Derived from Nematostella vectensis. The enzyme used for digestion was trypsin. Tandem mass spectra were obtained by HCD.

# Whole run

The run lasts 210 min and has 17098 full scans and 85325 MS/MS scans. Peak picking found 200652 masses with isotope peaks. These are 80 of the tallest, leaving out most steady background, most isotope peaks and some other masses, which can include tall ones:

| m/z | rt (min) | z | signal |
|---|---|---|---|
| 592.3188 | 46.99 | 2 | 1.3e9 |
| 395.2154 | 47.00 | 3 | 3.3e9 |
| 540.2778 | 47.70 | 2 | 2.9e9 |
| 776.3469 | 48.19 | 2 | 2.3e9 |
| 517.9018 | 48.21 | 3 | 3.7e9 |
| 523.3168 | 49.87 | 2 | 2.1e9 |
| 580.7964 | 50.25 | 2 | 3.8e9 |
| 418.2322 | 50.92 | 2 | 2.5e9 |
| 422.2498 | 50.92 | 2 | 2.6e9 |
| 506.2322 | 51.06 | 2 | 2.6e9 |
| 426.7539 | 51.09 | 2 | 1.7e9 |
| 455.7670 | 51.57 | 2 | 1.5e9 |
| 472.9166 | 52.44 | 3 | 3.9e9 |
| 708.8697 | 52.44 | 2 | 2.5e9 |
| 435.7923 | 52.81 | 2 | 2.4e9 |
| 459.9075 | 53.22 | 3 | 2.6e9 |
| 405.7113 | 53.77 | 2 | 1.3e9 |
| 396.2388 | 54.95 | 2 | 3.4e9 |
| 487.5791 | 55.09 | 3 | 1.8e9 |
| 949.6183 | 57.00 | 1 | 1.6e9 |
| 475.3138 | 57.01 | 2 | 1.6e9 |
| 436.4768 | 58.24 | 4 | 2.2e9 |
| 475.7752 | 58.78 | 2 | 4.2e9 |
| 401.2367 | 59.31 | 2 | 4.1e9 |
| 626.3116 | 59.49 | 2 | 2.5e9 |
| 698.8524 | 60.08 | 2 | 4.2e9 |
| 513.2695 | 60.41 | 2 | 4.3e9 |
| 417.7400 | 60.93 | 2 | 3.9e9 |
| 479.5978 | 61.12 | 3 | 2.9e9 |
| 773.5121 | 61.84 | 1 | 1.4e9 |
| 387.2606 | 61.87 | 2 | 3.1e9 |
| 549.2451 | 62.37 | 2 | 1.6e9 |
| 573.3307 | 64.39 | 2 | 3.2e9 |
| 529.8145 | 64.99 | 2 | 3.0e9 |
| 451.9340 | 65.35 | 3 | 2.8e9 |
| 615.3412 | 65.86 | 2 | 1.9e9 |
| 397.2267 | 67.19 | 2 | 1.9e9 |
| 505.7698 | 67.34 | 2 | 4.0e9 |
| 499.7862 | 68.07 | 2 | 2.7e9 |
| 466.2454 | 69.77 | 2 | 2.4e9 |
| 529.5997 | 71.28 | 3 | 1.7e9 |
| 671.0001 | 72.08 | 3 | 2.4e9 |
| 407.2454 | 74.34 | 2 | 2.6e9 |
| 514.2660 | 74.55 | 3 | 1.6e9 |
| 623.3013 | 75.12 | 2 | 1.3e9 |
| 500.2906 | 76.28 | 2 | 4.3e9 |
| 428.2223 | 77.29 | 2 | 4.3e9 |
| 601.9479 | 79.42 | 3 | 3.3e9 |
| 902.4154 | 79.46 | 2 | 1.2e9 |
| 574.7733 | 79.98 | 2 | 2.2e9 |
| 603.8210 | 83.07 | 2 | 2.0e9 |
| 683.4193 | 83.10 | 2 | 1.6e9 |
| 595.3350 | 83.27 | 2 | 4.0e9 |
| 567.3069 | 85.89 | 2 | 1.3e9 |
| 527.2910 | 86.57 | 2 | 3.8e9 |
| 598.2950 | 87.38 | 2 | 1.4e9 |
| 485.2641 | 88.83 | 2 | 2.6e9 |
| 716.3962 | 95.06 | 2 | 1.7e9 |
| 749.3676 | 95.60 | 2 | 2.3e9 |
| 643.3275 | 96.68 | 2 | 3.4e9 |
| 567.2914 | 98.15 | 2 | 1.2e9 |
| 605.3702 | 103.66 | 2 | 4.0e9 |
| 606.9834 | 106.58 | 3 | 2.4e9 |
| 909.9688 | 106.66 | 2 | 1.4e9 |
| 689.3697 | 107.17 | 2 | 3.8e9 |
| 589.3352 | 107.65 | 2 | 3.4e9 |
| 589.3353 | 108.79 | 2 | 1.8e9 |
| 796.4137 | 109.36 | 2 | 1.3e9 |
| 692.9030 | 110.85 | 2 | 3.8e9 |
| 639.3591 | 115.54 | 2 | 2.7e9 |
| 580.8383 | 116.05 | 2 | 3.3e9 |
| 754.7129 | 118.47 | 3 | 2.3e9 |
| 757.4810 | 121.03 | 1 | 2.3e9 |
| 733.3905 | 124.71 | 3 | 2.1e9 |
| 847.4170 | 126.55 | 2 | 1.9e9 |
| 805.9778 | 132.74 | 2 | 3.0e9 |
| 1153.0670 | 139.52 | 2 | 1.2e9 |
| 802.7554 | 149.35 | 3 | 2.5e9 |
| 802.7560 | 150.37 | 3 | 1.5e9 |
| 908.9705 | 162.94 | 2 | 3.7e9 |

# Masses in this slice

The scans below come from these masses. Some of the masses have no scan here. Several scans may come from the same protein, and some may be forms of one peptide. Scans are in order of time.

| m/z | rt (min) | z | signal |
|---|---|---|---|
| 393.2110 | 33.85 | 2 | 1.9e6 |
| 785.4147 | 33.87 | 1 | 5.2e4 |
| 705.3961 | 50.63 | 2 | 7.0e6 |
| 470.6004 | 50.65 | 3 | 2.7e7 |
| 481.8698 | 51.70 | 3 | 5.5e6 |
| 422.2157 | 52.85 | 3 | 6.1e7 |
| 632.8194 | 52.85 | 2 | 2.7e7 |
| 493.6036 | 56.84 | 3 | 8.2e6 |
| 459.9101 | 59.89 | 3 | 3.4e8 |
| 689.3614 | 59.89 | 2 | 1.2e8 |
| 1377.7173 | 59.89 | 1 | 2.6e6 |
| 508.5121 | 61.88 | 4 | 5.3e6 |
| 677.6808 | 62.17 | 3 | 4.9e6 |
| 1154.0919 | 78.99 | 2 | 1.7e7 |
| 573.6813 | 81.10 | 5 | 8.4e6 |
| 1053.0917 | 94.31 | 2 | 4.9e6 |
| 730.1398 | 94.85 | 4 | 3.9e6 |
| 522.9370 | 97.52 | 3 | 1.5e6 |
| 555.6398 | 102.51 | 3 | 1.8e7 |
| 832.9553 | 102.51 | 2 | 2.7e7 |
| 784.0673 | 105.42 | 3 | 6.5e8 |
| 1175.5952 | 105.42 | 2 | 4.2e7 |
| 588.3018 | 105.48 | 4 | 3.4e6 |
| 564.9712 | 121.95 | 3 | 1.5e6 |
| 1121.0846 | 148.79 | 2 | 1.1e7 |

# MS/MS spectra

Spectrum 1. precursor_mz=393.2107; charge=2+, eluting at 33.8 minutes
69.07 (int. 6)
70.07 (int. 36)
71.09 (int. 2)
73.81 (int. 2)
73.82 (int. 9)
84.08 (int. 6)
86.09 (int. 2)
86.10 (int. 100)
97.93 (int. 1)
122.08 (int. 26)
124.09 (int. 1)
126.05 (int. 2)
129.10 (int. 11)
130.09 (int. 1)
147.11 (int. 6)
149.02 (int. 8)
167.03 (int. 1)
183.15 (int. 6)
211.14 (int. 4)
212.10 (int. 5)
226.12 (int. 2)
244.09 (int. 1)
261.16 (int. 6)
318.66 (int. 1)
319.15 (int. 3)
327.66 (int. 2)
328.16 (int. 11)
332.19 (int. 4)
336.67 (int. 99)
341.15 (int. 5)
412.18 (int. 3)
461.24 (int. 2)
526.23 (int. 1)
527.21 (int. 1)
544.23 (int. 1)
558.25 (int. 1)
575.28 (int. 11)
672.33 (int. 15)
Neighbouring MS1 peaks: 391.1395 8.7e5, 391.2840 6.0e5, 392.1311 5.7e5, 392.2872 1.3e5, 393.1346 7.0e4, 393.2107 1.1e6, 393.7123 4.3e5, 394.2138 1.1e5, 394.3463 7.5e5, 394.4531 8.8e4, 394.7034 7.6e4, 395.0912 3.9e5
Fragment ions:
| m/z | ion |
|---|---|
| 147.11 | y1 +K |
| 261.16 | y2 +N |
| 332.19 | y3 +A |
| 461.24 | y4 +E |
| 575.28 | y5 +N |
| 672.33 | y6 +P |
| 336.67 | y6^2 |
| 211.14 | b2 +IP |
| 129.10 | y1-H2O |
| 130.09 | y1-NH3 |
| 327.66 | y6-H2O^2 |
| 328.16 | y6-NH3^2 |
| 183.15 | a2 |
| 212.10 | internal PN |
| 244.09 | internal NE |
| 341.15 | internal PNE |
| 412.18 | internal PNEA |
| 526.23 | internal PNEAN |
| 70.07 | immonium P |
| 84.08 | immonium K-NH3 |
| 86.10 | immonium L/I |
First choice: IPNEANK (confidence 99%)
From: Vitellogenin (NEMVEDRAFT_v1g205229, A7S177)

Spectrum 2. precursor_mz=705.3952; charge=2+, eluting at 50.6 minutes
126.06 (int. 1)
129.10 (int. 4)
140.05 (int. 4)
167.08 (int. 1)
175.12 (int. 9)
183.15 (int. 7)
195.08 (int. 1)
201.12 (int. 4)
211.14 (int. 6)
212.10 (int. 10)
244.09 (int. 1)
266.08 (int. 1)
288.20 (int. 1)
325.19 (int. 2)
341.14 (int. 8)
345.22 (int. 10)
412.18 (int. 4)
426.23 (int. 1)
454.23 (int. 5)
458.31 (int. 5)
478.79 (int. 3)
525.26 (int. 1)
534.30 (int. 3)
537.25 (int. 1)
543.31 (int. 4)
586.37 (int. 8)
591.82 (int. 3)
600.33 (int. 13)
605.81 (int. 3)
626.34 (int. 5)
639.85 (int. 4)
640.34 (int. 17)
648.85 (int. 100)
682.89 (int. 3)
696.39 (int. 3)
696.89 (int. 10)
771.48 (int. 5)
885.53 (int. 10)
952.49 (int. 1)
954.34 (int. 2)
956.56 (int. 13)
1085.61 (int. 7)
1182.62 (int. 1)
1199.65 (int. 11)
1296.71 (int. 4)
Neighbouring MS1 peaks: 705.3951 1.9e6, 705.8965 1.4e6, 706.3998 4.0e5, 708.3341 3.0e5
Against scan 1, the neutral mass is about 624.37 Da heavier. Shared peaks include that scan's b2. Moved by the same mass: that scan's y1 to 771.48 (y6 here), y2 to 885.53 (y7 here), y3 to 956.56 (y8 here), y4 to 1085.61 (y9 here), y5 to 1199.65 (y10 here).
Fragment ions:
| m/z | ion |
|---|---|
| 175.12 | y1 +R |
| 288.20 | y2 +L |
| 345.22 | y3 +G |
| 458.31 | y4 +I |
| 586.37 | y5 +Q |
| 771.48 | y6 +K(cam) |
| 885.53 | y7 +N |
| 956.56 | y8 +A |
| 478.79 | y8^2 |
| 1085.61 | y9 +E |
| 543.31 | y9^2 |
| 1199.65 | y10 +N |
| 600.33 | y10^2 |
| 1296.71 | y11 +P |
| 648.85 | y11^2 |
| 211.14 | b2 +IP |
| 325.19 | b3 +N |
| 454.23 | b4 +E |
| 525.26 | b5 +A |
| 952.49 | b8 +NK(cam)Q |
| 534.30 | y9-H2O^2 |
| 1182.62 | y10-NH3 |
| 591.82 | y10-NH3^2 |
| 639.85 | y11-H2O^2 |
| 640.34 | y11-NH3^2 |
| 183.15 | a2 |
| 426.23 | a4 |
| 696.39 | precursor-H2O^2 |
| 696.89 | precursor-NH3^2 |
| 212.10 | internal PN |
| 244.09 | internal NE |
| 341.14 | internal PNE |
| 412.18 | internal PNEA |
First choice: IPNEANK(cam)QIGLR (confidence 90%)
From: Vitellogenin (NEMVEDRAFT_v1g205229, A7S177)

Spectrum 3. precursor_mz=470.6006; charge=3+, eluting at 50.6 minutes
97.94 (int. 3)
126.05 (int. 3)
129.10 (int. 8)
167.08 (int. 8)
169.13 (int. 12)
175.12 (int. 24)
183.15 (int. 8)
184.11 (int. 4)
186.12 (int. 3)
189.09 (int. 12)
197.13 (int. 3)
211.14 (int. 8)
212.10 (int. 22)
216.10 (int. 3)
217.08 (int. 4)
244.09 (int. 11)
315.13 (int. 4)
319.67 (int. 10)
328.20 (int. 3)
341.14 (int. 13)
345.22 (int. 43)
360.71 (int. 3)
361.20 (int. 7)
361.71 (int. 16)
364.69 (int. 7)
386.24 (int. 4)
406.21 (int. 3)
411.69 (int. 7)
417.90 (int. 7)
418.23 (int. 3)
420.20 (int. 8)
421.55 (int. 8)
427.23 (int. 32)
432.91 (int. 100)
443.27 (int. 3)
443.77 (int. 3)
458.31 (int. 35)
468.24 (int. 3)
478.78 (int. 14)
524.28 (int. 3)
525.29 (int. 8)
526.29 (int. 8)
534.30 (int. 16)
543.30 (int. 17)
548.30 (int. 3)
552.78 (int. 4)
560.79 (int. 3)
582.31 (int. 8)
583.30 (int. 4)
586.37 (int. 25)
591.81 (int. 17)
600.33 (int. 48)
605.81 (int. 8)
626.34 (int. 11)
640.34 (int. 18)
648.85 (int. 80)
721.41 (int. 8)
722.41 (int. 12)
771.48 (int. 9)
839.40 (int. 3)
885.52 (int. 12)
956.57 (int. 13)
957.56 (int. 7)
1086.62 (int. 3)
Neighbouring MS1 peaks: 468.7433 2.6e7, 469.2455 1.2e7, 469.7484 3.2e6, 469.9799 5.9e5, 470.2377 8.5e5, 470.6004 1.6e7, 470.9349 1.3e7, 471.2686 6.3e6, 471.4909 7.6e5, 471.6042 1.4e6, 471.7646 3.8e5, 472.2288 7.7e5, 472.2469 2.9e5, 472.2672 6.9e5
The same neutral mass as scan 2, at another charge and at about the same time. Shared peaks include scan 2's y5, y6, y7, y8, y8^2, y9^2, y10^2 and y11^2.
Fragment ions:
| m/z | ion |
|---|---|
| 175.12 | y1 +R |
| 345.22 | y3 +GL |
| 458.31 | y4 +I |
| 586.37 | y5 +Q |
| 771.48 | y6 +K(cam) |
| 386.24 | y6^2 |
| 885.52 | y7 +N |
| 443.27 | y7^2 |
| 956.57 | y8 +A |
| 478.78 | y8^2 |
| 543.30 | y9^2 +E |
| 600.33 | y10^2 +N |
| 648.85 | y11^2 +P |
| 432.91 | y11^3 |
| 211.14 | b2 +IP |
| 328.20 | y3-NH3 |
| 534.30 | y9-H2O^2 |
| 591.81 | y10-NH3^2 |
| 640.34 | y11-NH3^2 |
| 468.24 | b8-NH3^2 |
| 524.28 | b9-H2O^2 |
| 183.15 | a2 |
| 184.11 | internal PN-CO |
| 212.10 | internal PN |
| 216.10 | internal NE-CO |
| 244.09 | internal NE |
| 315.13 | internal NEA |
| 341.14 | internal PNE |
| 443.77 | y7^2 13C |
First choice: IPNEANK(cam)QIGLR (confidence 90%)
From: Vitellogenin (NEMVEDRAFT_v1g205229, A7S177)

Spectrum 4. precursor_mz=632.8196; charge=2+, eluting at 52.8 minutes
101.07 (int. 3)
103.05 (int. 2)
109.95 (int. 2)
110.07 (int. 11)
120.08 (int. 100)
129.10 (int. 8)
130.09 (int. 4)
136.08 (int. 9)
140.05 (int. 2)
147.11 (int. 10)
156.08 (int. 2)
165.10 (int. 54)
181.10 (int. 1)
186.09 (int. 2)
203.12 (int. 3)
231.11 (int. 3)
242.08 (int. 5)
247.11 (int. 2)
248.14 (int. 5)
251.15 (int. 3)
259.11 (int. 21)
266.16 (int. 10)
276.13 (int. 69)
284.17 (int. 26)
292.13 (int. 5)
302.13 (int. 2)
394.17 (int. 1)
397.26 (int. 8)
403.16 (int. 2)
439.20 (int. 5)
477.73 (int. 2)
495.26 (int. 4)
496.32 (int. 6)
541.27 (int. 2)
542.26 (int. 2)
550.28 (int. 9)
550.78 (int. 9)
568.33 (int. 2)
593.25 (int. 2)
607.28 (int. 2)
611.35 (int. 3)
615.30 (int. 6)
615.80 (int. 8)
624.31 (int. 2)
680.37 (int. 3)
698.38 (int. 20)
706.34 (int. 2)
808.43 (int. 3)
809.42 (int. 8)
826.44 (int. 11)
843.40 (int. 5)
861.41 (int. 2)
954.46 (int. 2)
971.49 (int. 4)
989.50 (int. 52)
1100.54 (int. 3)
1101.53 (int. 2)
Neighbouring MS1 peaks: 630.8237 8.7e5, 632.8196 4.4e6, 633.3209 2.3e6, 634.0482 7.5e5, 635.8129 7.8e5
Fragment ions:
| m/z | ion |
|---|---|
| 147.11 | y1 +K |
| 284.17 | y2 +H |
| 397.26 | y3 +I |
| 496.32 | y4 +V |
| 611.35 | y5 +D |
| 698.38 | y6 +S |
| 826.44 | y7 +Q |
| 989.50 | y8 +Y |
| 495.26 | y8^2 |
| 276.13 | b2 +FQ |
| 439.20 | b3 +Y |
| 129.10 | y1-H2O |
| 130.09 | y1-NH3 |
| 266.16 | y2-H2O |
| 680.37 | y6-H2O |
| 808.43 | y7-H2O |
| 809.42 | y7-NH3 |
| 971.49 | y8-H2O |
| 1100.54 | y9-NH3 |
| 550.28 | y9-H2O^2 |
| 550.78 | y9-NH3^2 |
| 259.11 | b2-NH3 |
| 248.14 | a2 |
| 624.31 | precursor-NH3^2 |
| 251.15 | internal IH |
| 292.13 | internal QY |
| 302.13 | internal SDV |
| 101.07 | immonium Q |
| 110.07 | immonium H |
| 120.08 | immonium F |
| 136.08 | immonium Y |
First choice: FQYQSDVIHK (confidence 99%)
From: Vitellogenin (NEMVEDRAFT_v1g205229, A7S177)

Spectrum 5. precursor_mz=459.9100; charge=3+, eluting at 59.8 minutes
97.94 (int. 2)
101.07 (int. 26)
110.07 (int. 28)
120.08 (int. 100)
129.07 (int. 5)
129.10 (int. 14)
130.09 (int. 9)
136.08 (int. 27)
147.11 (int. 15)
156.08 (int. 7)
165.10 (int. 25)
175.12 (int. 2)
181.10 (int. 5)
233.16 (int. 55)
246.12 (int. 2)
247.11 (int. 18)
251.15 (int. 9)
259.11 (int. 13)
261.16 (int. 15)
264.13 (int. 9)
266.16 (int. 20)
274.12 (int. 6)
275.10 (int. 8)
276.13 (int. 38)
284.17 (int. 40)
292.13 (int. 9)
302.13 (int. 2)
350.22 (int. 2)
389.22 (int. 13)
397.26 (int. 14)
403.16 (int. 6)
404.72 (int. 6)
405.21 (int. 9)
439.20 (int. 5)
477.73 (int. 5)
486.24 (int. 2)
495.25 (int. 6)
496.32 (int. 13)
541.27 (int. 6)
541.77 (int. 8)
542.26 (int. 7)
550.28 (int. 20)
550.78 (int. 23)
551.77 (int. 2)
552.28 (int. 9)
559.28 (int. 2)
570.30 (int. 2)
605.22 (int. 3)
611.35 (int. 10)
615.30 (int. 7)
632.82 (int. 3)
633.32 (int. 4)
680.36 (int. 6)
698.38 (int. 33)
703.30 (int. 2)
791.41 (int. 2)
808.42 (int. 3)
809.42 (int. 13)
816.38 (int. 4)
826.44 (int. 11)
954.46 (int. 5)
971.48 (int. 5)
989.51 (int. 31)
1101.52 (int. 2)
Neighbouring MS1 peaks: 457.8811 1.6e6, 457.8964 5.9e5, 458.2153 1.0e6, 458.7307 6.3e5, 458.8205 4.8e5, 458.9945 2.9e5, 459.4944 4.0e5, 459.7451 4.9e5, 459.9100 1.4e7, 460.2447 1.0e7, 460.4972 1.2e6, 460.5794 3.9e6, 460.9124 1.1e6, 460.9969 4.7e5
Relative to scan 4, this peptide measures about 113.08 Da heavier. Shared peaks include that scan's y2, y3, y4, y5, y6, y7, y8 and y8^2. Shifted by that mass: scan 4's b2 to 389.22 (b3 here), b3 to 552.28 (b4 here).
Fragment ions:
| m/z | ion |
|---|---|
| 147.11 | y1 +K |
| 284.17 | y2 +H |
| 397.26 | y3 +I |
| 496.32 | y4 +V |
| 611.35 | y5 +D |
| 698.38 | y6 +S |
| 826.44 | y7 +Q |
| 989.51 | y8 +Y |
| 495.25 | y8^2 |
| 559.28 | y9^2 +Q |
| 632.82 | y10^2 +F |
| 261.16 | b2 +IF |
| 389.22 | b3 +Q |
| 552.28 | b4 +Y |
| 129.10 | y1-H2O |
| 130.09 | y1-NH3 |
| 266.16 | y2-H2O |
| 808.42 | y7-H2O |
| 809.42 | y7-NH3 |
| 404.72 | y7-H2O^2 |
| 405.21 | y7-NH3^2 |
| 550.28 | y9-H2O^2 |
| 550.78 | y9-NH3^2 |
| 233.16 | a2 |
| 251.15 | internal IH |
| 264.13 | internal QY-CO |
| 276.13 | internal FQ |
| 292.13 | internal QY |
| 302.13 | internal SDV |
| 350.22 | internal VIH |
| 439.20 | internal FQY |
| 101.07 | immonium Q |
| 110.07 | immonium H |
| 120.08 | immonium F |
| 136.08 | immonium Y |
| 633.32 | y10^2 13C |
First choice: IFQYQSDVIHK (confidence 99%)
From: Vitellogenin (NEMVEDRAFT_v1g205229, A7S177)

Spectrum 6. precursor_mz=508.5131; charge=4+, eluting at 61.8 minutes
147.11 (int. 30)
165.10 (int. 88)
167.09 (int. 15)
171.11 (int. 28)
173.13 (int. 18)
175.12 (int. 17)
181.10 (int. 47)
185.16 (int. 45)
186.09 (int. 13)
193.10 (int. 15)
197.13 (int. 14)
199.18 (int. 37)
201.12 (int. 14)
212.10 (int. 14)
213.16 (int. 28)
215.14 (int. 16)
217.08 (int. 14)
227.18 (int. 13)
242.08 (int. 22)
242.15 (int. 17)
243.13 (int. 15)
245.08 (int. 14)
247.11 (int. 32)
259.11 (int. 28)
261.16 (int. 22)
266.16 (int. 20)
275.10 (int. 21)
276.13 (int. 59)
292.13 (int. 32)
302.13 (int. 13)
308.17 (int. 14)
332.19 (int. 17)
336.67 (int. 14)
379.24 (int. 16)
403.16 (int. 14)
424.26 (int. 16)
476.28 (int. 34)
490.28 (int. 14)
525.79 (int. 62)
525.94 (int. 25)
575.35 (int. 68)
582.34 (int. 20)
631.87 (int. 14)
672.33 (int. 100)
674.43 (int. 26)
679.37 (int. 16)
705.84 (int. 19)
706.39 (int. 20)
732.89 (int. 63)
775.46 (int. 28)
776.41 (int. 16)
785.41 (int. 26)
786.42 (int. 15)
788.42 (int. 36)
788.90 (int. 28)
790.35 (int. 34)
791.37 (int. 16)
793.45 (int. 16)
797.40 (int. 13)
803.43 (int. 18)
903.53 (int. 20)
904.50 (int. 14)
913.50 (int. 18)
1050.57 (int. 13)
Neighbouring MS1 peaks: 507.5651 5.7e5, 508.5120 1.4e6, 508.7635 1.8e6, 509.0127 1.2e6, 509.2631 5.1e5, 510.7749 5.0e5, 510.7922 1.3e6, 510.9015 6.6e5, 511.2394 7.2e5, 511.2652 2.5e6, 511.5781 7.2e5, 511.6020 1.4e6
Relative to scan 4, the neutral mass is about 766.40 Da heavier. Recurring here: scan 4's b2 and y1. Shifted by that mass: that scan's y2 to 1050.57 (y9 here).
Fragment ions:
| m/z | ion |
|---|---|
| 147.11 | y1 +K |
| 261.16 | y2 +N |
| 332.19 | y3 +A |
| 672.33 | y6 +PNE |
| 336.67 | y6^2 |
| 913.50 | y8 +KI |
| 1050.57 | y9 +H |
| 525.79 | y9^2 |
| 631.87 | y11^2 +VI |
| 732.89 | y13^2 +SD |
| 276.13 | b2 +FQ |
| 788.42 | y14-NH3^2 |
| 259.11 | b2-NH3 |
| 302.13 | internal SDV |
| 379.24 | internal IHK |
First choice: FQYQSDVIHKIPNEANK (confidence 99%)
From: Vitellogenin (NEMVEDRAFT_v1g205229, A7S177)

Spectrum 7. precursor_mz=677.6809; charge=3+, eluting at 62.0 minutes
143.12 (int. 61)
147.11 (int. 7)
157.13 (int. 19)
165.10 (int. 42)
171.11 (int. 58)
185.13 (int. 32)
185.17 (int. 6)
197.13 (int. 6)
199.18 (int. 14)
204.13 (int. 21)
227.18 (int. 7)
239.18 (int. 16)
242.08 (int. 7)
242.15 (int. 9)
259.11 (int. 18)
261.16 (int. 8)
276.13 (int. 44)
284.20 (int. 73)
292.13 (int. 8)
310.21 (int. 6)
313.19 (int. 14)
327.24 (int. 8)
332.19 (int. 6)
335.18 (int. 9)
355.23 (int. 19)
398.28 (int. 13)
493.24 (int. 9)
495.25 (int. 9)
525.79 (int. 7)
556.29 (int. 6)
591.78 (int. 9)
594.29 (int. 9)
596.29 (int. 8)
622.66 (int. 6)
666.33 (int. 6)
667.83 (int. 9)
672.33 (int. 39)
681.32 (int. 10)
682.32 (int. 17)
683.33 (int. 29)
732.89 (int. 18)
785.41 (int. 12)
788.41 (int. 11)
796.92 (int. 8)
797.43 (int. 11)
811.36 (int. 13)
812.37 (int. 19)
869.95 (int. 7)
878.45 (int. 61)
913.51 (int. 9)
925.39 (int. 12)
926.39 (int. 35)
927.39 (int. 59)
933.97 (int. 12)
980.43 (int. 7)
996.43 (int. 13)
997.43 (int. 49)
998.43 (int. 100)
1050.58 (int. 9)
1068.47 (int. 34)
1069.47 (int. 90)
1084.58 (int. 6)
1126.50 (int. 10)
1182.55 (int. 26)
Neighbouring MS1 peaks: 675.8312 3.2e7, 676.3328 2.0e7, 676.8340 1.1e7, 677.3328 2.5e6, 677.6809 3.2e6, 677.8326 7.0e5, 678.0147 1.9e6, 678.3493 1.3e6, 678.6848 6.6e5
The same neutral mass as scan 6, in a different charge state and at about the same time. Recurring here: scan 6's b2, y1, y2, y3, y6, y8, y9^2 and y13^2.
Fragment ions:
| m/z | ion |
|---|---|
| 147.11 | y1 +K |
| 261.16 | y2 +N |
| 332.19 | y3 +A |
| 672.33 | y6 +PNE |
| 785.41 | y7 +I |
| 913.51 | y8 +K |
| 525.79 | y9^2 +H |
| 732.89 | y13^2 |
| 796.92 | y14^2 +Q |
| 878.45 | y15^2 +Y |
| 276.13 | b2 +FQ |
| 788.41 | y14-NH3^2 |
| 869.95 | y15-NH3^2 |
| 259.11 | b2-NH3 |
| 933.97 | b16-H2O^2 |
| 797.43 | y14^2 13C |
First choice: FQYQSDVIHKIPNEANK (confidence 99%)
From: Vitellogenin (NEMVEDRAFT_v1g205229, A7S177)

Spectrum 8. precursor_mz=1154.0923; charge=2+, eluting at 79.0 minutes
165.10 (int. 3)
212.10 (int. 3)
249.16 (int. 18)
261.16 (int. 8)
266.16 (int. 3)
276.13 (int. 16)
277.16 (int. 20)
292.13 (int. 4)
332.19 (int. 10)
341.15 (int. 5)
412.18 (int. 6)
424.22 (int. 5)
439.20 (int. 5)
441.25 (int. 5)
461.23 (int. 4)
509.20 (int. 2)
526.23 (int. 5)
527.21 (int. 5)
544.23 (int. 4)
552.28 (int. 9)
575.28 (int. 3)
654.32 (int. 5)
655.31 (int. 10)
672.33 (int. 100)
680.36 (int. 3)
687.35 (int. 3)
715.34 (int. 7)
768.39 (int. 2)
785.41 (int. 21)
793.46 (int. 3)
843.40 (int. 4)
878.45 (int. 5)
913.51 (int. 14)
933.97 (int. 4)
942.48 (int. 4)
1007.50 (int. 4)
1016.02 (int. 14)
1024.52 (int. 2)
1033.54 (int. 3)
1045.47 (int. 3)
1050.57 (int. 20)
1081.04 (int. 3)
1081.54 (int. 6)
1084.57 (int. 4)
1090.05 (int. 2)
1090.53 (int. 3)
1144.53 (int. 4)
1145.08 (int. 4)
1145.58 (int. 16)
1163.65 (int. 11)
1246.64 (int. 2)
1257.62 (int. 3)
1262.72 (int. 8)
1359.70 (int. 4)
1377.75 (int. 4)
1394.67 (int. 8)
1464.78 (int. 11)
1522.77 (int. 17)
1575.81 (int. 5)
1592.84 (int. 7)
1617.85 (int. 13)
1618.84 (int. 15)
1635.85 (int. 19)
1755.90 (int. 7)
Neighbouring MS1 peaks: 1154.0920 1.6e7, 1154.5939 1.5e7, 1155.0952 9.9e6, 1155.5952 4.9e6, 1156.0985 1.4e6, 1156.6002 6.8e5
Against scan 6, this peptide measures about 276.15 Da heavier. The peaks in common include that scan's y2, y3, y6, y8 and y9. Moved by the same mass: that scan's b2 to 552.28 (b4 here).
Fragment ions:
| m/z | ion |
|---|---|
| 261.16 | y2 +NK |
| 332.19 | y3 +A |
| 461.23 | y4 +E |
| 575.28 | y5 +N |
| 672.33 | y6 +P |
| 785.41 | y7 +I |
| 913.51 | y8 +K |
| 1050.57 | y9 +H |
| 1163.65 | y10 +I |
| 1262.72 | y11 +V |
| 1377.75 | y12 +D |
| 1464.78 | y13 +S |
| 1592.84 | y14 +Q |
| 1755.90 | y15 +Y |
| 878.45 | y15^2 |
| 942.48 | y16^2 +Q |
| 1016.02 | y17^2 +F |
| 277.16 | b2 +YI |
| 424.22 | b3 +F |
| 552.28 | b4 +Q |
| 715.34 | b5 +Y |
| 843.40 | b6 +Q |
| 1045.47 | b8 +SD |
| 1144.53 | b9 +V |
| 1257.62 | b10 +I |
| 1394.67 | b11 +H |
| 1522.77 | b12 +K |
| 1635.85 | b13 +I |
| 1081.04 | b18^2 |
| 654.32 | y6-H2O |
| 655.31 | y6-NH3 |
| 768.39 | y7-NH3 |
| 1033.54 | y9-NH3 |
| 1575.81 | y14-NH3 |
| 933.97 | y16-NH3^2 |
| 1007.50 | y17-NH3^2 |
| 1617.85 | b13-H2O |
| 249.16 | a2 |
| 687.35 | a5 |
| 1145.08 | precursor-H2O^2 |
| 1145.58 | precursor-NH3^2 |
| 212.10 | internal PN |
| 266.16 | internal HK |
| 276.13 | internal FQ |
| 292.13 | internal QY |
| 341.15 | internal PNE |
| 412.18 | internal PNEA |
| 439.20 | internal FQY |
| 526.23 | internal PNEAN |
| 1081.54 | b18^2 13C |
| 1618.84 | b13-H2O 13C |
First choice: YIFQYQSDVIHKIPNEANK (confidence 99%)
From: Vitellogenin (NEMVEDRAFT_v1g205229, A7S177)

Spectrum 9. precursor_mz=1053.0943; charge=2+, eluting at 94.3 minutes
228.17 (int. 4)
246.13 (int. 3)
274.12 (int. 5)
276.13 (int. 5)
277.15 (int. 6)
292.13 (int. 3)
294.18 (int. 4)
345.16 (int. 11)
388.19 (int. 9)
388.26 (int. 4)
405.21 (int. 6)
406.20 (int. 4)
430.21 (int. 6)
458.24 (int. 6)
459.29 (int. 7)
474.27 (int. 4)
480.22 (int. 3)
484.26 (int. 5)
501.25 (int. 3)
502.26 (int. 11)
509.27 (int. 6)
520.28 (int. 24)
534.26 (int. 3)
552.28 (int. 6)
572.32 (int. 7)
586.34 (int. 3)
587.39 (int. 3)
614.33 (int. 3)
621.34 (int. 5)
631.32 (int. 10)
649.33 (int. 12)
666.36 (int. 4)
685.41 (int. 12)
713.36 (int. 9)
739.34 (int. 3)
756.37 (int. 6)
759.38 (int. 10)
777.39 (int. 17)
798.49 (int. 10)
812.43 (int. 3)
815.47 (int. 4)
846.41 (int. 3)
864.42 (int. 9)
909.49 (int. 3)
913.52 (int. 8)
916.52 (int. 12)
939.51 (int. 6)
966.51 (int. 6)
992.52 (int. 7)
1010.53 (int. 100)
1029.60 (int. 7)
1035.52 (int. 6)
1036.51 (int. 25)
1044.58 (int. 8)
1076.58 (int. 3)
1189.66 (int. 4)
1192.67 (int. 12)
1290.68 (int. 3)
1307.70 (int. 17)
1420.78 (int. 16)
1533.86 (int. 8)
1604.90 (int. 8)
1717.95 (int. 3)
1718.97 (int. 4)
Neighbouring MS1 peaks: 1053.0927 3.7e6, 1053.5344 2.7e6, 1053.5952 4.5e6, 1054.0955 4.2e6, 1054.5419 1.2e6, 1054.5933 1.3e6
Fragment ions:
| m/z | ion |
|---|---|
| 388.26 | y3 +QLK |
| 459.29 | y4 +A |
| 815.47 | y7 +NNK |
| 916.52 | y8 +T |
| 1029.60 | y9 +L |
| 1192.67 | y10 +Y |
| 1307.70 | y11 +D |
| 1420.78 | y12 +L |
| 1533.86 | y13 +L |
| 1604.90 | y14 +A |
| 939.51 | y16^2 +C(cam)L |
| 228.17 | b2 +VK |
| 572.32 | b5 +C(cam)LA |
| 685.41 | b6 +L |
| 798.49 | b7 +L |
| 913.52 | b8 +D |
| 1076.58 | b9 +Y |
| 1189.66 | b10 +L |
| 1290.68 | y11-NH3 |
| 484.26 | b4-NH3 |
| 1044.58 | precursor-NH3^2 |
| 345.16 | internal C(cam)LA |
| 458.24 | internal C(cam)LAL |
First choice: VKC(cam)LALLDYLTNNKAQLK (confidence 99%)
From: Vitellogenin (NEMVEDRAFT_v1g205229, A7S177)

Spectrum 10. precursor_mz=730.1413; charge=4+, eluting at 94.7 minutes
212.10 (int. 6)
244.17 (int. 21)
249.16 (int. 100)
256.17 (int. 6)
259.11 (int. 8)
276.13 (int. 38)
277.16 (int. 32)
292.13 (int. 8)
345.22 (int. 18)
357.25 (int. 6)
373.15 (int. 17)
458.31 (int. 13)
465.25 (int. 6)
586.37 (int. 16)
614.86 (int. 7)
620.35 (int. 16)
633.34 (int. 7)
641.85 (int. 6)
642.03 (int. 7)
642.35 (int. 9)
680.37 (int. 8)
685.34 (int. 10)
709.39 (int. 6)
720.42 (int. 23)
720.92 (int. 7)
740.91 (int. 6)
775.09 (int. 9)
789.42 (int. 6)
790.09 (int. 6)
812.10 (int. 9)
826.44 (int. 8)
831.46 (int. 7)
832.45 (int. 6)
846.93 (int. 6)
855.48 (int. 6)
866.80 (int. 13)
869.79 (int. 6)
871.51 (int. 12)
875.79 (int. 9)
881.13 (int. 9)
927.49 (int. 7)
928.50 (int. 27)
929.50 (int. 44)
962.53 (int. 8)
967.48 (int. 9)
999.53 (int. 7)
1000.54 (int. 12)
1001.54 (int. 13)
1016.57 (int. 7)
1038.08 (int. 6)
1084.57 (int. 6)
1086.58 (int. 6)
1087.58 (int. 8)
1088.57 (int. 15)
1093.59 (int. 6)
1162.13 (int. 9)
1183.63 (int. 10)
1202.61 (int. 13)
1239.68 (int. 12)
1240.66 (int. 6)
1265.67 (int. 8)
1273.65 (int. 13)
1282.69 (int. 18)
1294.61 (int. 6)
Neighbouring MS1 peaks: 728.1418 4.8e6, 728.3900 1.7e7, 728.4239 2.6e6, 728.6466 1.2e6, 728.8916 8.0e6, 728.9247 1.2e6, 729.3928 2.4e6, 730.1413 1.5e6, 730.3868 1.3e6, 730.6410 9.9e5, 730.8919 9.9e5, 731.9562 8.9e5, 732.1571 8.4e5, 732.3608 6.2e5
Fragment ions:
| m/z | ion |
|---|---|
| 345.22 | y3 +GLR |
| 458.31 | y4 +I |
| 586.37 | y5 +Q |
| 871.51 | y7 +NK(carb) |
| 1282.69 | y11 |
| 641.85 | y11^2 |
| 1038.08 | y18^2 |
| 1183.63 | y20^2 +YQ |
| 789.42 | y20^3 |
| 881.13 | y22^3 +FQ |
| 277.16 | b2 +YI |
| 1265.67 | y11-NH3 |
| 633.34 | y11-NH3^2 |
| 1093.59 | y19-NH3^2 |
| 249.16 | a2 |
| 642.35 | y11^2 13C |
First choice: YIFQYQSDVIHKIPNEANK(carb)QIGLR (confidence 35%); or something unlisted (confidence 65%)
From: Vitellogenin (NEMVEDRAFT_v1g205229, A7S177), if the peptide is right

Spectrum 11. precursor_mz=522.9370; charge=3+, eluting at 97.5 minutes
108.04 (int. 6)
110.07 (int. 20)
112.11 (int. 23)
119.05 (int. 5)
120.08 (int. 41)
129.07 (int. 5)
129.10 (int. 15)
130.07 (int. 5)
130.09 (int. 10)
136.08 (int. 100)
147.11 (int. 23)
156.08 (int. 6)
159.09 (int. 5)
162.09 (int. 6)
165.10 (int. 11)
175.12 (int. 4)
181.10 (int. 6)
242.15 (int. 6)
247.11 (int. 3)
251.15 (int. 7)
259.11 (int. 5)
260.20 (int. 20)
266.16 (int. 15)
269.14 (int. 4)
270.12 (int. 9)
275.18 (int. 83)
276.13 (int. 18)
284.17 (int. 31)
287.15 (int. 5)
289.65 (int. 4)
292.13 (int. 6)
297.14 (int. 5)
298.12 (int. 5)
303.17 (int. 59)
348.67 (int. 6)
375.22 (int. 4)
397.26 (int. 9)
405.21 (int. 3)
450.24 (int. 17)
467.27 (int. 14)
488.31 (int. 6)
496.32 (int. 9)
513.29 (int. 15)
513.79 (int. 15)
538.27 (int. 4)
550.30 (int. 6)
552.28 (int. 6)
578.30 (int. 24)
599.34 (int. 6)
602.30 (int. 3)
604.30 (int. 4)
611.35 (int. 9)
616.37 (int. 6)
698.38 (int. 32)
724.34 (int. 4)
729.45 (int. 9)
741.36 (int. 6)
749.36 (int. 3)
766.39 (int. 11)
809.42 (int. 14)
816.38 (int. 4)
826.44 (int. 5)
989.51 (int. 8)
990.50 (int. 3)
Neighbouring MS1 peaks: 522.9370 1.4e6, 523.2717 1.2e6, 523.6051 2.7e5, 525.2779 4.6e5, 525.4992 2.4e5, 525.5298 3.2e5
Compared with scan 5, this peptide measures about 189.08 Da heavier. Shared peaks include scan 5's y1, y2, y3, y4, y5, y6, y7 and y8. Moved by the same mass: scan 5's b2 to 450.24 (b3 here), b3 to 578.30 (b4 here), b4 to 741.36 (b5 here).
Fragment ions:
| m/z | ion |
|---|---|
| 147.11 | y1 +K |
| 284.17 | y2 +H |
| 397.26 | y3 +I |
| 496.32 | y4 +V |
| 611.35 | y5 +D |
| 698.38 | y6 +S |
| 826.44 | y7 +Q |
| 989.51 | y8 +Y |
| 303.17 | b2 +(+26)-YI |
| 450.24 | b3 +F |
| 578.30 | b4 +Q |
| 741.36 | b5 +Y |
| 129.10 | y1-H2O |
| 130.09 | y1-NH3 |
| 266.16 | y2-H2O |
| 809.42 | y7-NH3 |
| 405.21 | y7-NH3^2 |
| 162.09 | a1 |
| 275.18 | a2 |
| 550.30 | a4 |
| 251.15 | internal IH |
| 276.13 | internal FQ |
| 292.13 | internal QY |
| 110.07 | immonium H |
| 120.08 | immonium F |
| 136.08 | immonium Y |
First choice: (+26)-YIFQYQSDVIHK (confidence 90%)
From: Vitellogenin (NEMVEDRAFT_v1g205229, A7S177)

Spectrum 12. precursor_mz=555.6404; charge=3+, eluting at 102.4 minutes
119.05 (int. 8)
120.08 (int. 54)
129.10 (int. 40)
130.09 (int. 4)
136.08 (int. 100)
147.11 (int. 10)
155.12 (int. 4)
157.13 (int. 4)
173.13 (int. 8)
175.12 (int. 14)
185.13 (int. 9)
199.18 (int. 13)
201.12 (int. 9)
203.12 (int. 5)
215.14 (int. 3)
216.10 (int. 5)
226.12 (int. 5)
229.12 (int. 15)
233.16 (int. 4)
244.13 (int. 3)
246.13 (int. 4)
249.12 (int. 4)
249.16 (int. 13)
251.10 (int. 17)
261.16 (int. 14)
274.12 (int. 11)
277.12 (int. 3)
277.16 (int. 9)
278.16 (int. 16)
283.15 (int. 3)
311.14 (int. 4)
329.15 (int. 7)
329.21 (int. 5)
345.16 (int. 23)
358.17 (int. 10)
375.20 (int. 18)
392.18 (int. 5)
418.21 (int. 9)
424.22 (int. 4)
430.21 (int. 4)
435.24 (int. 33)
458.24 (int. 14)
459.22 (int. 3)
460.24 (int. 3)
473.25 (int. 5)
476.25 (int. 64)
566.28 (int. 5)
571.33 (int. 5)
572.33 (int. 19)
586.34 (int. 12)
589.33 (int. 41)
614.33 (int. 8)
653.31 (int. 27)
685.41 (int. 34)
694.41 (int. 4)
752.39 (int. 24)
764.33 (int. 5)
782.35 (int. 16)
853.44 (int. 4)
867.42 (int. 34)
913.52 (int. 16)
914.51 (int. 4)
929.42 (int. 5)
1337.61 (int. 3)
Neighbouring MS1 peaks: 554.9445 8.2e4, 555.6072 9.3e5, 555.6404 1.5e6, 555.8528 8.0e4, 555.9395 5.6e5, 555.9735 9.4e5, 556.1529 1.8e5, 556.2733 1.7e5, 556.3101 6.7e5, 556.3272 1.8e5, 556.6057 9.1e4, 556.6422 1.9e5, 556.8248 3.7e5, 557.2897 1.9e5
Relative to scan 9, this peptide measures about 440.27 Da lighter. The peaks in common include scan 9's b5, b6 and b8. Shifted by that mass: that scan's y7 to 375.20 (y3 here), y8 to 476.25 (y4 here), y9 to 589.33 (y5 here), y10 to 752.39 (y6 here), y11 to 867.42 (y7 here).
Fragment ions:
| m/z | ion |
|---|---|
| 147.11 | y1 +K |
| 261.16 | y2 +N |
| 375.20 | y3 +N |
| 476.25 | y4 +T |
| 589.33 | y5 +L |
| 752.39 | y6 +Y |
| 867.42 | y7 +D |
| 572.33 | b5 |
| 685.41 | b6 +L |
| 913.52 | b8 +LD |
| 129.10 | y1-H2O |
| 130.09 | y1-NH3 |
| 244.13 | y2-NH3 |
| 358.17 | y3-NH3 |
| 458.24 | y4-H2O |
| 459.22 | y4-NH3 |
| 571.33 | y5-H2O |
| 157.13 | internal LA-CO |
| 185.13 | internal LA |
| 215.14 | internal LT |
| 216.10 | internal TN |
| 229.12 | internal LD |
| 246.13 | internal C(cam)L-CO |
| 249.16 | internal YL-CO |
| 274.12 | internal C(cam)L |
| 277.16 | internal YL |
| 345.16 | internal C(cam)LA |
| 392.18 | internal LDY |
| 473.25 | internal KC(cam)LA |
| 136.08 | immonium Y |
First choice: VKC(cam)LALLDYLTNNK (confidence 99%)
From: Vitellogenin (NEMVEDRAFT_v1g205229, A7S177)
Another precursor seems to contribute: ISATSIYFESMPYR (3+, m/z 555.61): y1 175.12, b2 201.12, y3 435.24, b5 460.24, y4 566.28, y5 653.31, y6 782.35, y7 929.42

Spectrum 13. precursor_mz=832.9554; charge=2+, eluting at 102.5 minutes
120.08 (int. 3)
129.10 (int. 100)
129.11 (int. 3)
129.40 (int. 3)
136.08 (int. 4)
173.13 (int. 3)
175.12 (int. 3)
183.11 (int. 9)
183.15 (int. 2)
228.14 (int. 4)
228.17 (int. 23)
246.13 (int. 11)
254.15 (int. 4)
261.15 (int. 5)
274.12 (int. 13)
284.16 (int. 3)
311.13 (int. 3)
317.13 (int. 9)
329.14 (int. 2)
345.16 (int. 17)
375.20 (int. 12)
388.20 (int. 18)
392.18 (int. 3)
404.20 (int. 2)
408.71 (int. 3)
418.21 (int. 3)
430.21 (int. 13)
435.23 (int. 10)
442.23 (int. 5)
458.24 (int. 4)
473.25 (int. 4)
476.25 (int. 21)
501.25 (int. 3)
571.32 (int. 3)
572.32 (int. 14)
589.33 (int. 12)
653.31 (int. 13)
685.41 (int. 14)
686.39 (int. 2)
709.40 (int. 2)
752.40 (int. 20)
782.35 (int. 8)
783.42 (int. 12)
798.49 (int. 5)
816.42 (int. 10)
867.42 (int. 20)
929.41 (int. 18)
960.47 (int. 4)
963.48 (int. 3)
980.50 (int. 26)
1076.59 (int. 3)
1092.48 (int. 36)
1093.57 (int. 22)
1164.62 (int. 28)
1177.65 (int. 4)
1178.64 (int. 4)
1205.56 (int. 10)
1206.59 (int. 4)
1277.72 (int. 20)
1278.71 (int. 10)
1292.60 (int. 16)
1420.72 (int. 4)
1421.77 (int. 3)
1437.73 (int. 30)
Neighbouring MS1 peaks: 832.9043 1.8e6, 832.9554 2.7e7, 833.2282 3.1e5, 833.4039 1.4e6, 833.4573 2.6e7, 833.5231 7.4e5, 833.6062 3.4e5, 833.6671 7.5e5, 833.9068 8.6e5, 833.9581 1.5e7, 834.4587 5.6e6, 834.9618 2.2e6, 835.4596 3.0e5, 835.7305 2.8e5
Same neutral mass as scan 12, at another charge and at about the same time. The peaks in common include that scan's b5, b6, y2, y3, y4, y5, y6 and y7.
Fragment ions:
| m/z | ion |
|---|---|
| 261.15 | y2 +NK |
| 375.20 | y3 +N |
| 476.25 | y4 +T |
| 589.33 | y5 +L |
| 752.40 | y6 +Y |
| 867.42 | y7 +D |
| 980.50 | y8 +L |
| 1093.57 | y9 +L |
| 1164.62 | y10 +A |
| 1277.72 | y11 +L |
| 1437.73 | y12 +C(cam) |
| 783.42 | y13^2 +K |
| 228.17 | b2 +VK |
| 388.20 | b3 +C(cam) |
| 572.32 | b5 +LA |
| 685.41 | b6 +L |
| 798.49 | b7 +L |
| 1076.59 | b9 +DY |
| 129.10 | y1-H2O |
| 571.32 | y5-H2O |
| 963.48 | y8-NH3 |
| 1420.72 | y12-NH3 |
| 246.13 | internal C(cam)L-CO |
| 274.12 | internal C(cam)L |
| 345.16 | internal C(cam)LA |
| 392.18 | internal LDY |
| 458.24 | internal C(cam)LAL |
| 473.25 | internal KC(cam)LA |
| 136.08 | immonium Y |
First choice: VKC(cam)LALLDYLTNNK (confidence 99%)
From: Vitellogenin (NEMVEDRAFT_v1g205229, A7S177)

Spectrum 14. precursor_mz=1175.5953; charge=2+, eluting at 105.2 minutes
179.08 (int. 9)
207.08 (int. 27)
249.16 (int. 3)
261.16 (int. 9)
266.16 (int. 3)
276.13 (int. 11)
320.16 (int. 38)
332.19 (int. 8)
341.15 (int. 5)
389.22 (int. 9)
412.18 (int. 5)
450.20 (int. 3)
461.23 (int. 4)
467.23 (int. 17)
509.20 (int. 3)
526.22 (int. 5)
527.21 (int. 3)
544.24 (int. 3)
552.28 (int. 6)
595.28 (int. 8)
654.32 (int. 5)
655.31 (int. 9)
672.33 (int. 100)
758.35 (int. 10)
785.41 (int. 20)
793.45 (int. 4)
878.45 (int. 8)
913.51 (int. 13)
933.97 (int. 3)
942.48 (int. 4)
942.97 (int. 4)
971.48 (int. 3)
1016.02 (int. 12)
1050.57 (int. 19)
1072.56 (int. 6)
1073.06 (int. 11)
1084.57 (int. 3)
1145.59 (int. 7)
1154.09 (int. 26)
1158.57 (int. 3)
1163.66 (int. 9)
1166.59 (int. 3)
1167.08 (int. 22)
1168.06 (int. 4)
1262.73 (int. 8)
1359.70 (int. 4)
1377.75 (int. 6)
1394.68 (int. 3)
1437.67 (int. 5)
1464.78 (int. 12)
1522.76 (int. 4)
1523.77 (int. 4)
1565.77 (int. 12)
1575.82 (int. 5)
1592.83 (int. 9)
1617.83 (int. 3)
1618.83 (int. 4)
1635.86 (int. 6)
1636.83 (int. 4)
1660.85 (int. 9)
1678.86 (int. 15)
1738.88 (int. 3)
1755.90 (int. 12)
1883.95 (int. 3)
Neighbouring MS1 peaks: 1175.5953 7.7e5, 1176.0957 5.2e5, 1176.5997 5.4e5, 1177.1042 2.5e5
Relative to scan 8, the neutral mass is about 43.01 Da heavier. Recurring here: that scan's y11, y12, y13, y14, y15, y15^2, y16^2 and y17^2. Moved by the same mass: that scan's b2 to 320.16, b3 to 467.23, b4 to 595.28, b5 to 758.35, b11 to 1437.67.
Fragment ions:
| m/z | ion |
|---|---|
| 261.16 | y2 +NK |
| 332.19 | y3 +A |
| 461.23 | y4 +E |
| 672.33 | y6 +PN |
| 785.41 | y7 +I |
| 913.51 | y8 +K |
| 1050.57 | y9 +H |
| 1163.66 | y10 +I |
| 1262.73 | y11 +V |
| 1377.75 | y12 +D |
| 1464.78 | y13 +S |
| 1592.83 | y14 +Q |
| 1755.90 | y15 +Y |
| 878.45 | y15^2 |
| 1883.95 | y16 +Q |
| 942.48 | y16^2 |
| 1016.02 | y17^2 +F |
| 1072.56 | y18^2 +I |
| 207.08 | b1 +(carb)-Y |
| 320.16 | b2 +I |
| 467.23 | b3 +F |
| 595.28 | b4 +Q |
| 758.35 | b5 +Y |
| 1437.67 | b11 |
| 1565.77 | b12 +K |
| 1678.86 | b13 +I |
| 654.32 | y6-H2O |
| 655.31 | y6-NH3 |
| 1575.82 | y14-NH3 |
| 1738.88 | y15-NH3 |
| 933.97 | y16-NH3^2 |
| 1660.85 | b13-H2O |
| 179.08 | a1 |
| 1166.59 | precursor-H2O^2 |
| 1167.08 | precursor-NH3^2 |
| 266.16 | internal HK |
| 276.13 | internal FQ |
| 341.15 | internal PNE |
| 389.22 | internal IFQ |
| 412.18 | internal PNEA |
| 526.22 | internal PNEAN |
| 552.28 | internal IFQY |
| 1073.06 | y18^2 13C |
First choice: (carb)-YIFQYQSDVIHKIPNEANK (confidence 90%)
From: Vitellogenin (NEMVEDRAFT_v1g205229, A7S177)

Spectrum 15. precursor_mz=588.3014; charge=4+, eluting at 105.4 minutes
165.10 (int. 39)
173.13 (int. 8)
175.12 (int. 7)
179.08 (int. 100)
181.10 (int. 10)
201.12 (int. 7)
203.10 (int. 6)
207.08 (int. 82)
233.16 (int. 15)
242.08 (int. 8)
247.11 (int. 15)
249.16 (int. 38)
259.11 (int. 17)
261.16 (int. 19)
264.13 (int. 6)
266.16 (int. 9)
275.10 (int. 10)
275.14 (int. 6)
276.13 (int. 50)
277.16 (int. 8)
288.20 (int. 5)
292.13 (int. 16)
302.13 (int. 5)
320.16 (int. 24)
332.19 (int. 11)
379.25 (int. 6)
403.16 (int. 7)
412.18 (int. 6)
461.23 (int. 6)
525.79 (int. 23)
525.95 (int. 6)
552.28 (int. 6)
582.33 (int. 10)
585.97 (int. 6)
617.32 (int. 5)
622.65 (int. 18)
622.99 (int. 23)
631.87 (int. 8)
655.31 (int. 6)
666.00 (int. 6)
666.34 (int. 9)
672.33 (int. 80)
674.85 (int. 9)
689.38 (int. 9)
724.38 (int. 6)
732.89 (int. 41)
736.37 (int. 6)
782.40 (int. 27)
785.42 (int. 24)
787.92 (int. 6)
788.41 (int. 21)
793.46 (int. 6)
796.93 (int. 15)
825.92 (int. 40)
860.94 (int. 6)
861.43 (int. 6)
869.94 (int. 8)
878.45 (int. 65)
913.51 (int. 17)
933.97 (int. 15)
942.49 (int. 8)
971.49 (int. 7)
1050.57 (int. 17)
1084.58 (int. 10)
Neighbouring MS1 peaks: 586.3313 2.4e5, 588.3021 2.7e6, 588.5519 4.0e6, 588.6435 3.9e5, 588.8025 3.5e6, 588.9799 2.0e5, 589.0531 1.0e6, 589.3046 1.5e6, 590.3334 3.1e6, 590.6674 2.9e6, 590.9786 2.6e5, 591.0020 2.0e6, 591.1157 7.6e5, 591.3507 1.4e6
Same neutral mass as scan 14, at another charge and at about the same time. Recurring here: that scan's y2, y3, y6, y7, y8, y9, y15^2 and y16^2.
Fragment ions:
| m/z | ion |
|---|---|
| 261.16 | y2 +NK |
| 332.19 | y3 +A |
| 672.33 | y6 +PNE |
| 785.42 | y7 +I |
| 913.51 | y8 +K |
| 1050.57 | y9 +H |
| 525.79 | y9^2 |
| 582.33 | y10^2 +I |
| 631.87 | y11^2 +V |
| 689.38 | y12^2 +D |
| 732.89 | y13^2 +S |
| 796.93 | y14^2 +Q |
| 878.45 | y15^2 +Y |
| 585.97 | y15^3 |
| 942.49 | y16^2 +Q |
| 207.08 | b1 +(carb)-Y |
| 320.16 | b2 +I |
| 655.31 | y6-NH3 |
| 724.38 | y13-NH3^2 |
| 787.92 | y14-H2O^2 |
| 788.41 | y14-NH3^2 |
| 869.94 | y15-NH3^2 |
| 933.97 | y16-NH3^2 |
| 179.08 | a1 |
| 264.13 | internal QY-CO |
| 266.16 | internal HK |
| 276.13 | internal FQ |
| 292.13 | internal QY |
| 302.13 | internal SDV |
| 379.25 | internal IHK |
| 412.18 | internal PNEA |
| 552.28 | internal IFQY |
First choice: (carb)-YIFQYQSDVIHKIPNEANK (confidence 65%); or something unlisted (confidence 35%)
From: Vitellogenin (NEMVEDRAFT_v1g205229, A7S177), if the peptide is right

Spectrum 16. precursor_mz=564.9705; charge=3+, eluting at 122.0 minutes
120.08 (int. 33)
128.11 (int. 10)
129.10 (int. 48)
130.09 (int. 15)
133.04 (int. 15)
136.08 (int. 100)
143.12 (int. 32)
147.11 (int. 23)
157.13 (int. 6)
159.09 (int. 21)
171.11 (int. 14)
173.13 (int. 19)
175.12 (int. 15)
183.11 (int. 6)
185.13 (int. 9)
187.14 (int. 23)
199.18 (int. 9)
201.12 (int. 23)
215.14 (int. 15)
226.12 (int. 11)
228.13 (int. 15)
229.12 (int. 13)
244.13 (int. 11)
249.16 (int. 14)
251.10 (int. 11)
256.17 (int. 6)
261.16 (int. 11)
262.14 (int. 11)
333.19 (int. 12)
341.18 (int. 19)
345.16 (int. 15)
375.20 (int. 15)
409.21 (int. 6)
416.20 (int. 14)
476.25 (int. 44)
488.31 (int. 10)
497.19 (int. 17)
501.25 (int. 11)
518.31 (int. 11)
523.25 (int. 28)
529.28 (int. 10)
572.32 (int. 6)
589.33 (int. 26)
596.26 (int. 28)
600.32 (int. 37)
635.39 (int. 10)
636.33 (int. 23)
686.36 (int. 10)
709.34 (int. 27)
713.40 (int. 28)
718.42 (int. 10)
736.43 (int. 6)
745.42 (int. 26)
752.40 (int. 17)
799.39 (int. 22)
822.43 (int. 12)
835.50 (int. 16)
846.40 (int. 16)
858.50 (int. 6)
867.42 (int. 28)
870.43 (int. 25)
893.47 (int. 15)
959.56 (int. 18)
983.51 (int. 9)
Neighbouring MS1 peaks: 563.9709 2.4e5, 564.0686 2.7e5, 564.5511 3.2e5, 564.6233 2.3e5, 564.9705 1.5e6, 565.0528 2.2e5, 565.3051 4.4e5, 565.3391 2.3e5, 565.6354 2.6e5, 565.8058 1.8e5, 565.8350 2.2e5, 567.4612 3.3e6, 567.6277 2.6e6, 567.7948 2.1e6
Compared with scan 12, the neutral mass is about 27.99 Da heavier. The peaks in common include scan 12's y1, y2, y3, y4, y5, y6 and y7. Shifted by that mass: that scan's b5 to 600.32, b6 to 713.40.
Fragment ions:
| m/z | ion |
|---|---|
| 147.11 | y1 +K |
| 261.16 | y2 +N |
| 375.20 | y3 +N |
| 476.25 | y4 +T |
| 589.33 | y5 +L |
| 752.40 | y6 +Y |
| 867.42 | y7 +D |
| 256.17 | b2 +(fo)-VK |
| 416.20 | b3 +C(cam) |
| 529.28 | b4 +L |
| 600.32 | b5 +A |
| 713.40 | b6 +L |
| 129.10 | y1-H2O |
| 130.09 | y1-NH3 |
| 244.13 | y2-NH3 |
| 572.32 | a5 |
| 345.16 | internal C(cam)LA |
| 133.04 | immonium C(cam) |
| 136.08 | immonium Y |
First choice: (fo)-VKC(cam)LALLDYLTNNK (confidence 85%); or something unlisted (confidence 15%)
From: Vitellogenin (NEMVEDRAFT_v1g205229, A7S177)

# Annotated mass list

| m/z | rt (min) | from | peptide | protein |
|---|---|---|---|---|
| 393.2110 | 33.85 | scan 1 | IPNEANK | Vitellogenin (A7S177) |
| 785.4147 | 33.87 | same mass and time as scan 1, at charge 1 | IPNEANK | Vitellogenin (A7S177) |
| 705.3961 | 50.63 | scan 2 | IPNEANK(cam)QIGLR | Vitellogenin (A7S177) |
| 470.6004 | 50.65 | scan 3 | IPNEANK(cam)QIGLR | Vitellogenin (A7S177) |
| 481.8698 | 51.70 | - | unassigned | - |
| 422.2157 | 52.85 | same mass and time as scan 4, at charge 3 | FQYQSDVIHK | Vitellogenin (A7S177) |
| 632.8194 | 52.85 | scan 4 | FQYQSDVIHK | Vitellogenin (A7S177) |
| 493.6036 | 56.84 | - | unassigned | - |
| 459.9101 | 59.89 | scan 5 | IFQYQSDVIHK | Vitellogenin (A7S177) |
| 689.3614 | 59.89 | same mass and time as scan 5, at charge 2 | IFQYQSDVIHK | Vitellogenin (A7S177) |
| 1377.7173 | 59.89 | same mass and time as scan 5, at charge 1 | IFQYQSDVIHK | Vitellogenin (A7S177) |
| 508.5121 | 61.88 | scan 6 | FQYQSDVIHKIPNEANK | Vitellogenin (A7S177) |
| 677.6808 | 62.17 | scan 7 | FQYQSDVIHKIPNEANK | Vitellogenin (A7S177) |
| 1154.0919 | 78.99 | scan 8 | YIFQYQSDVIHKIPNEANK | Vitellogenin (A7S177) |
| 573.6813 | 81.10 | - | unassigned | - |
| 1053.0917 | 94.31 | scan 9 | VKC(cam)LALLDYLTNNKAQLK | Vitellogenin (A7S177) |
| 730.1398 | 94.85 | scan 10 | YIFQYQSDVIHKIPNEANK(carb)QIGLR (only a guess) | Vitellogenin (A7S177), if the peptide is right |
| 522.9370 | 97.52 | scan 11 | (+26)-YIFQYQSDVIHK | Vitellogenin (A7S177) |
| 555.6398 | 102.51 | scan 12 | VKC(cam)LALLDYLTNNK | Vitellogenin (A7S177) |
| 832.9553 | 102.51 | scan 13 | VKC(cam)LALLDYLTNNK | Vitellogenin (A7S177) |
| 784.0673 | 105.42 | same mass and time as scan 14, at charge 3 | (carb)-YIFQYQSDVIHKIPNEANK | Vitellogenin (A7S177) |
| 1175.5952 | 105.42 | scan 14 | (carb)-YIFQYQSDVIHKIPNEANK | Vitellogenin (A7S177) |
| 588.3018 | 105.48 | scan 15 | (carb)-YIFQYQSDVIHKIPNEANK (uncertain) | Vitellogenin (A7S177), if the peptide is right |
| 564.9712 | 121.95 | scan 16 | (fo)-VKC(cam)LALLDYLTNNK | Vitellogenin (A7S177) |
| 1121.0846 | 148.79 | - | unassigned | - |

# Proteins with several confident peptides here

- Scans 1, 2, 3, 4, 5, 6, 7, 8, 9, 11, 12, 13, 14 and 16: 9 peptides of Vitellogenin (NEMVEDRAFT_v1g205229, A7S177). These scans cover residues 22-63 of its 1488 residues. Scans 10 and 15 may belong here too.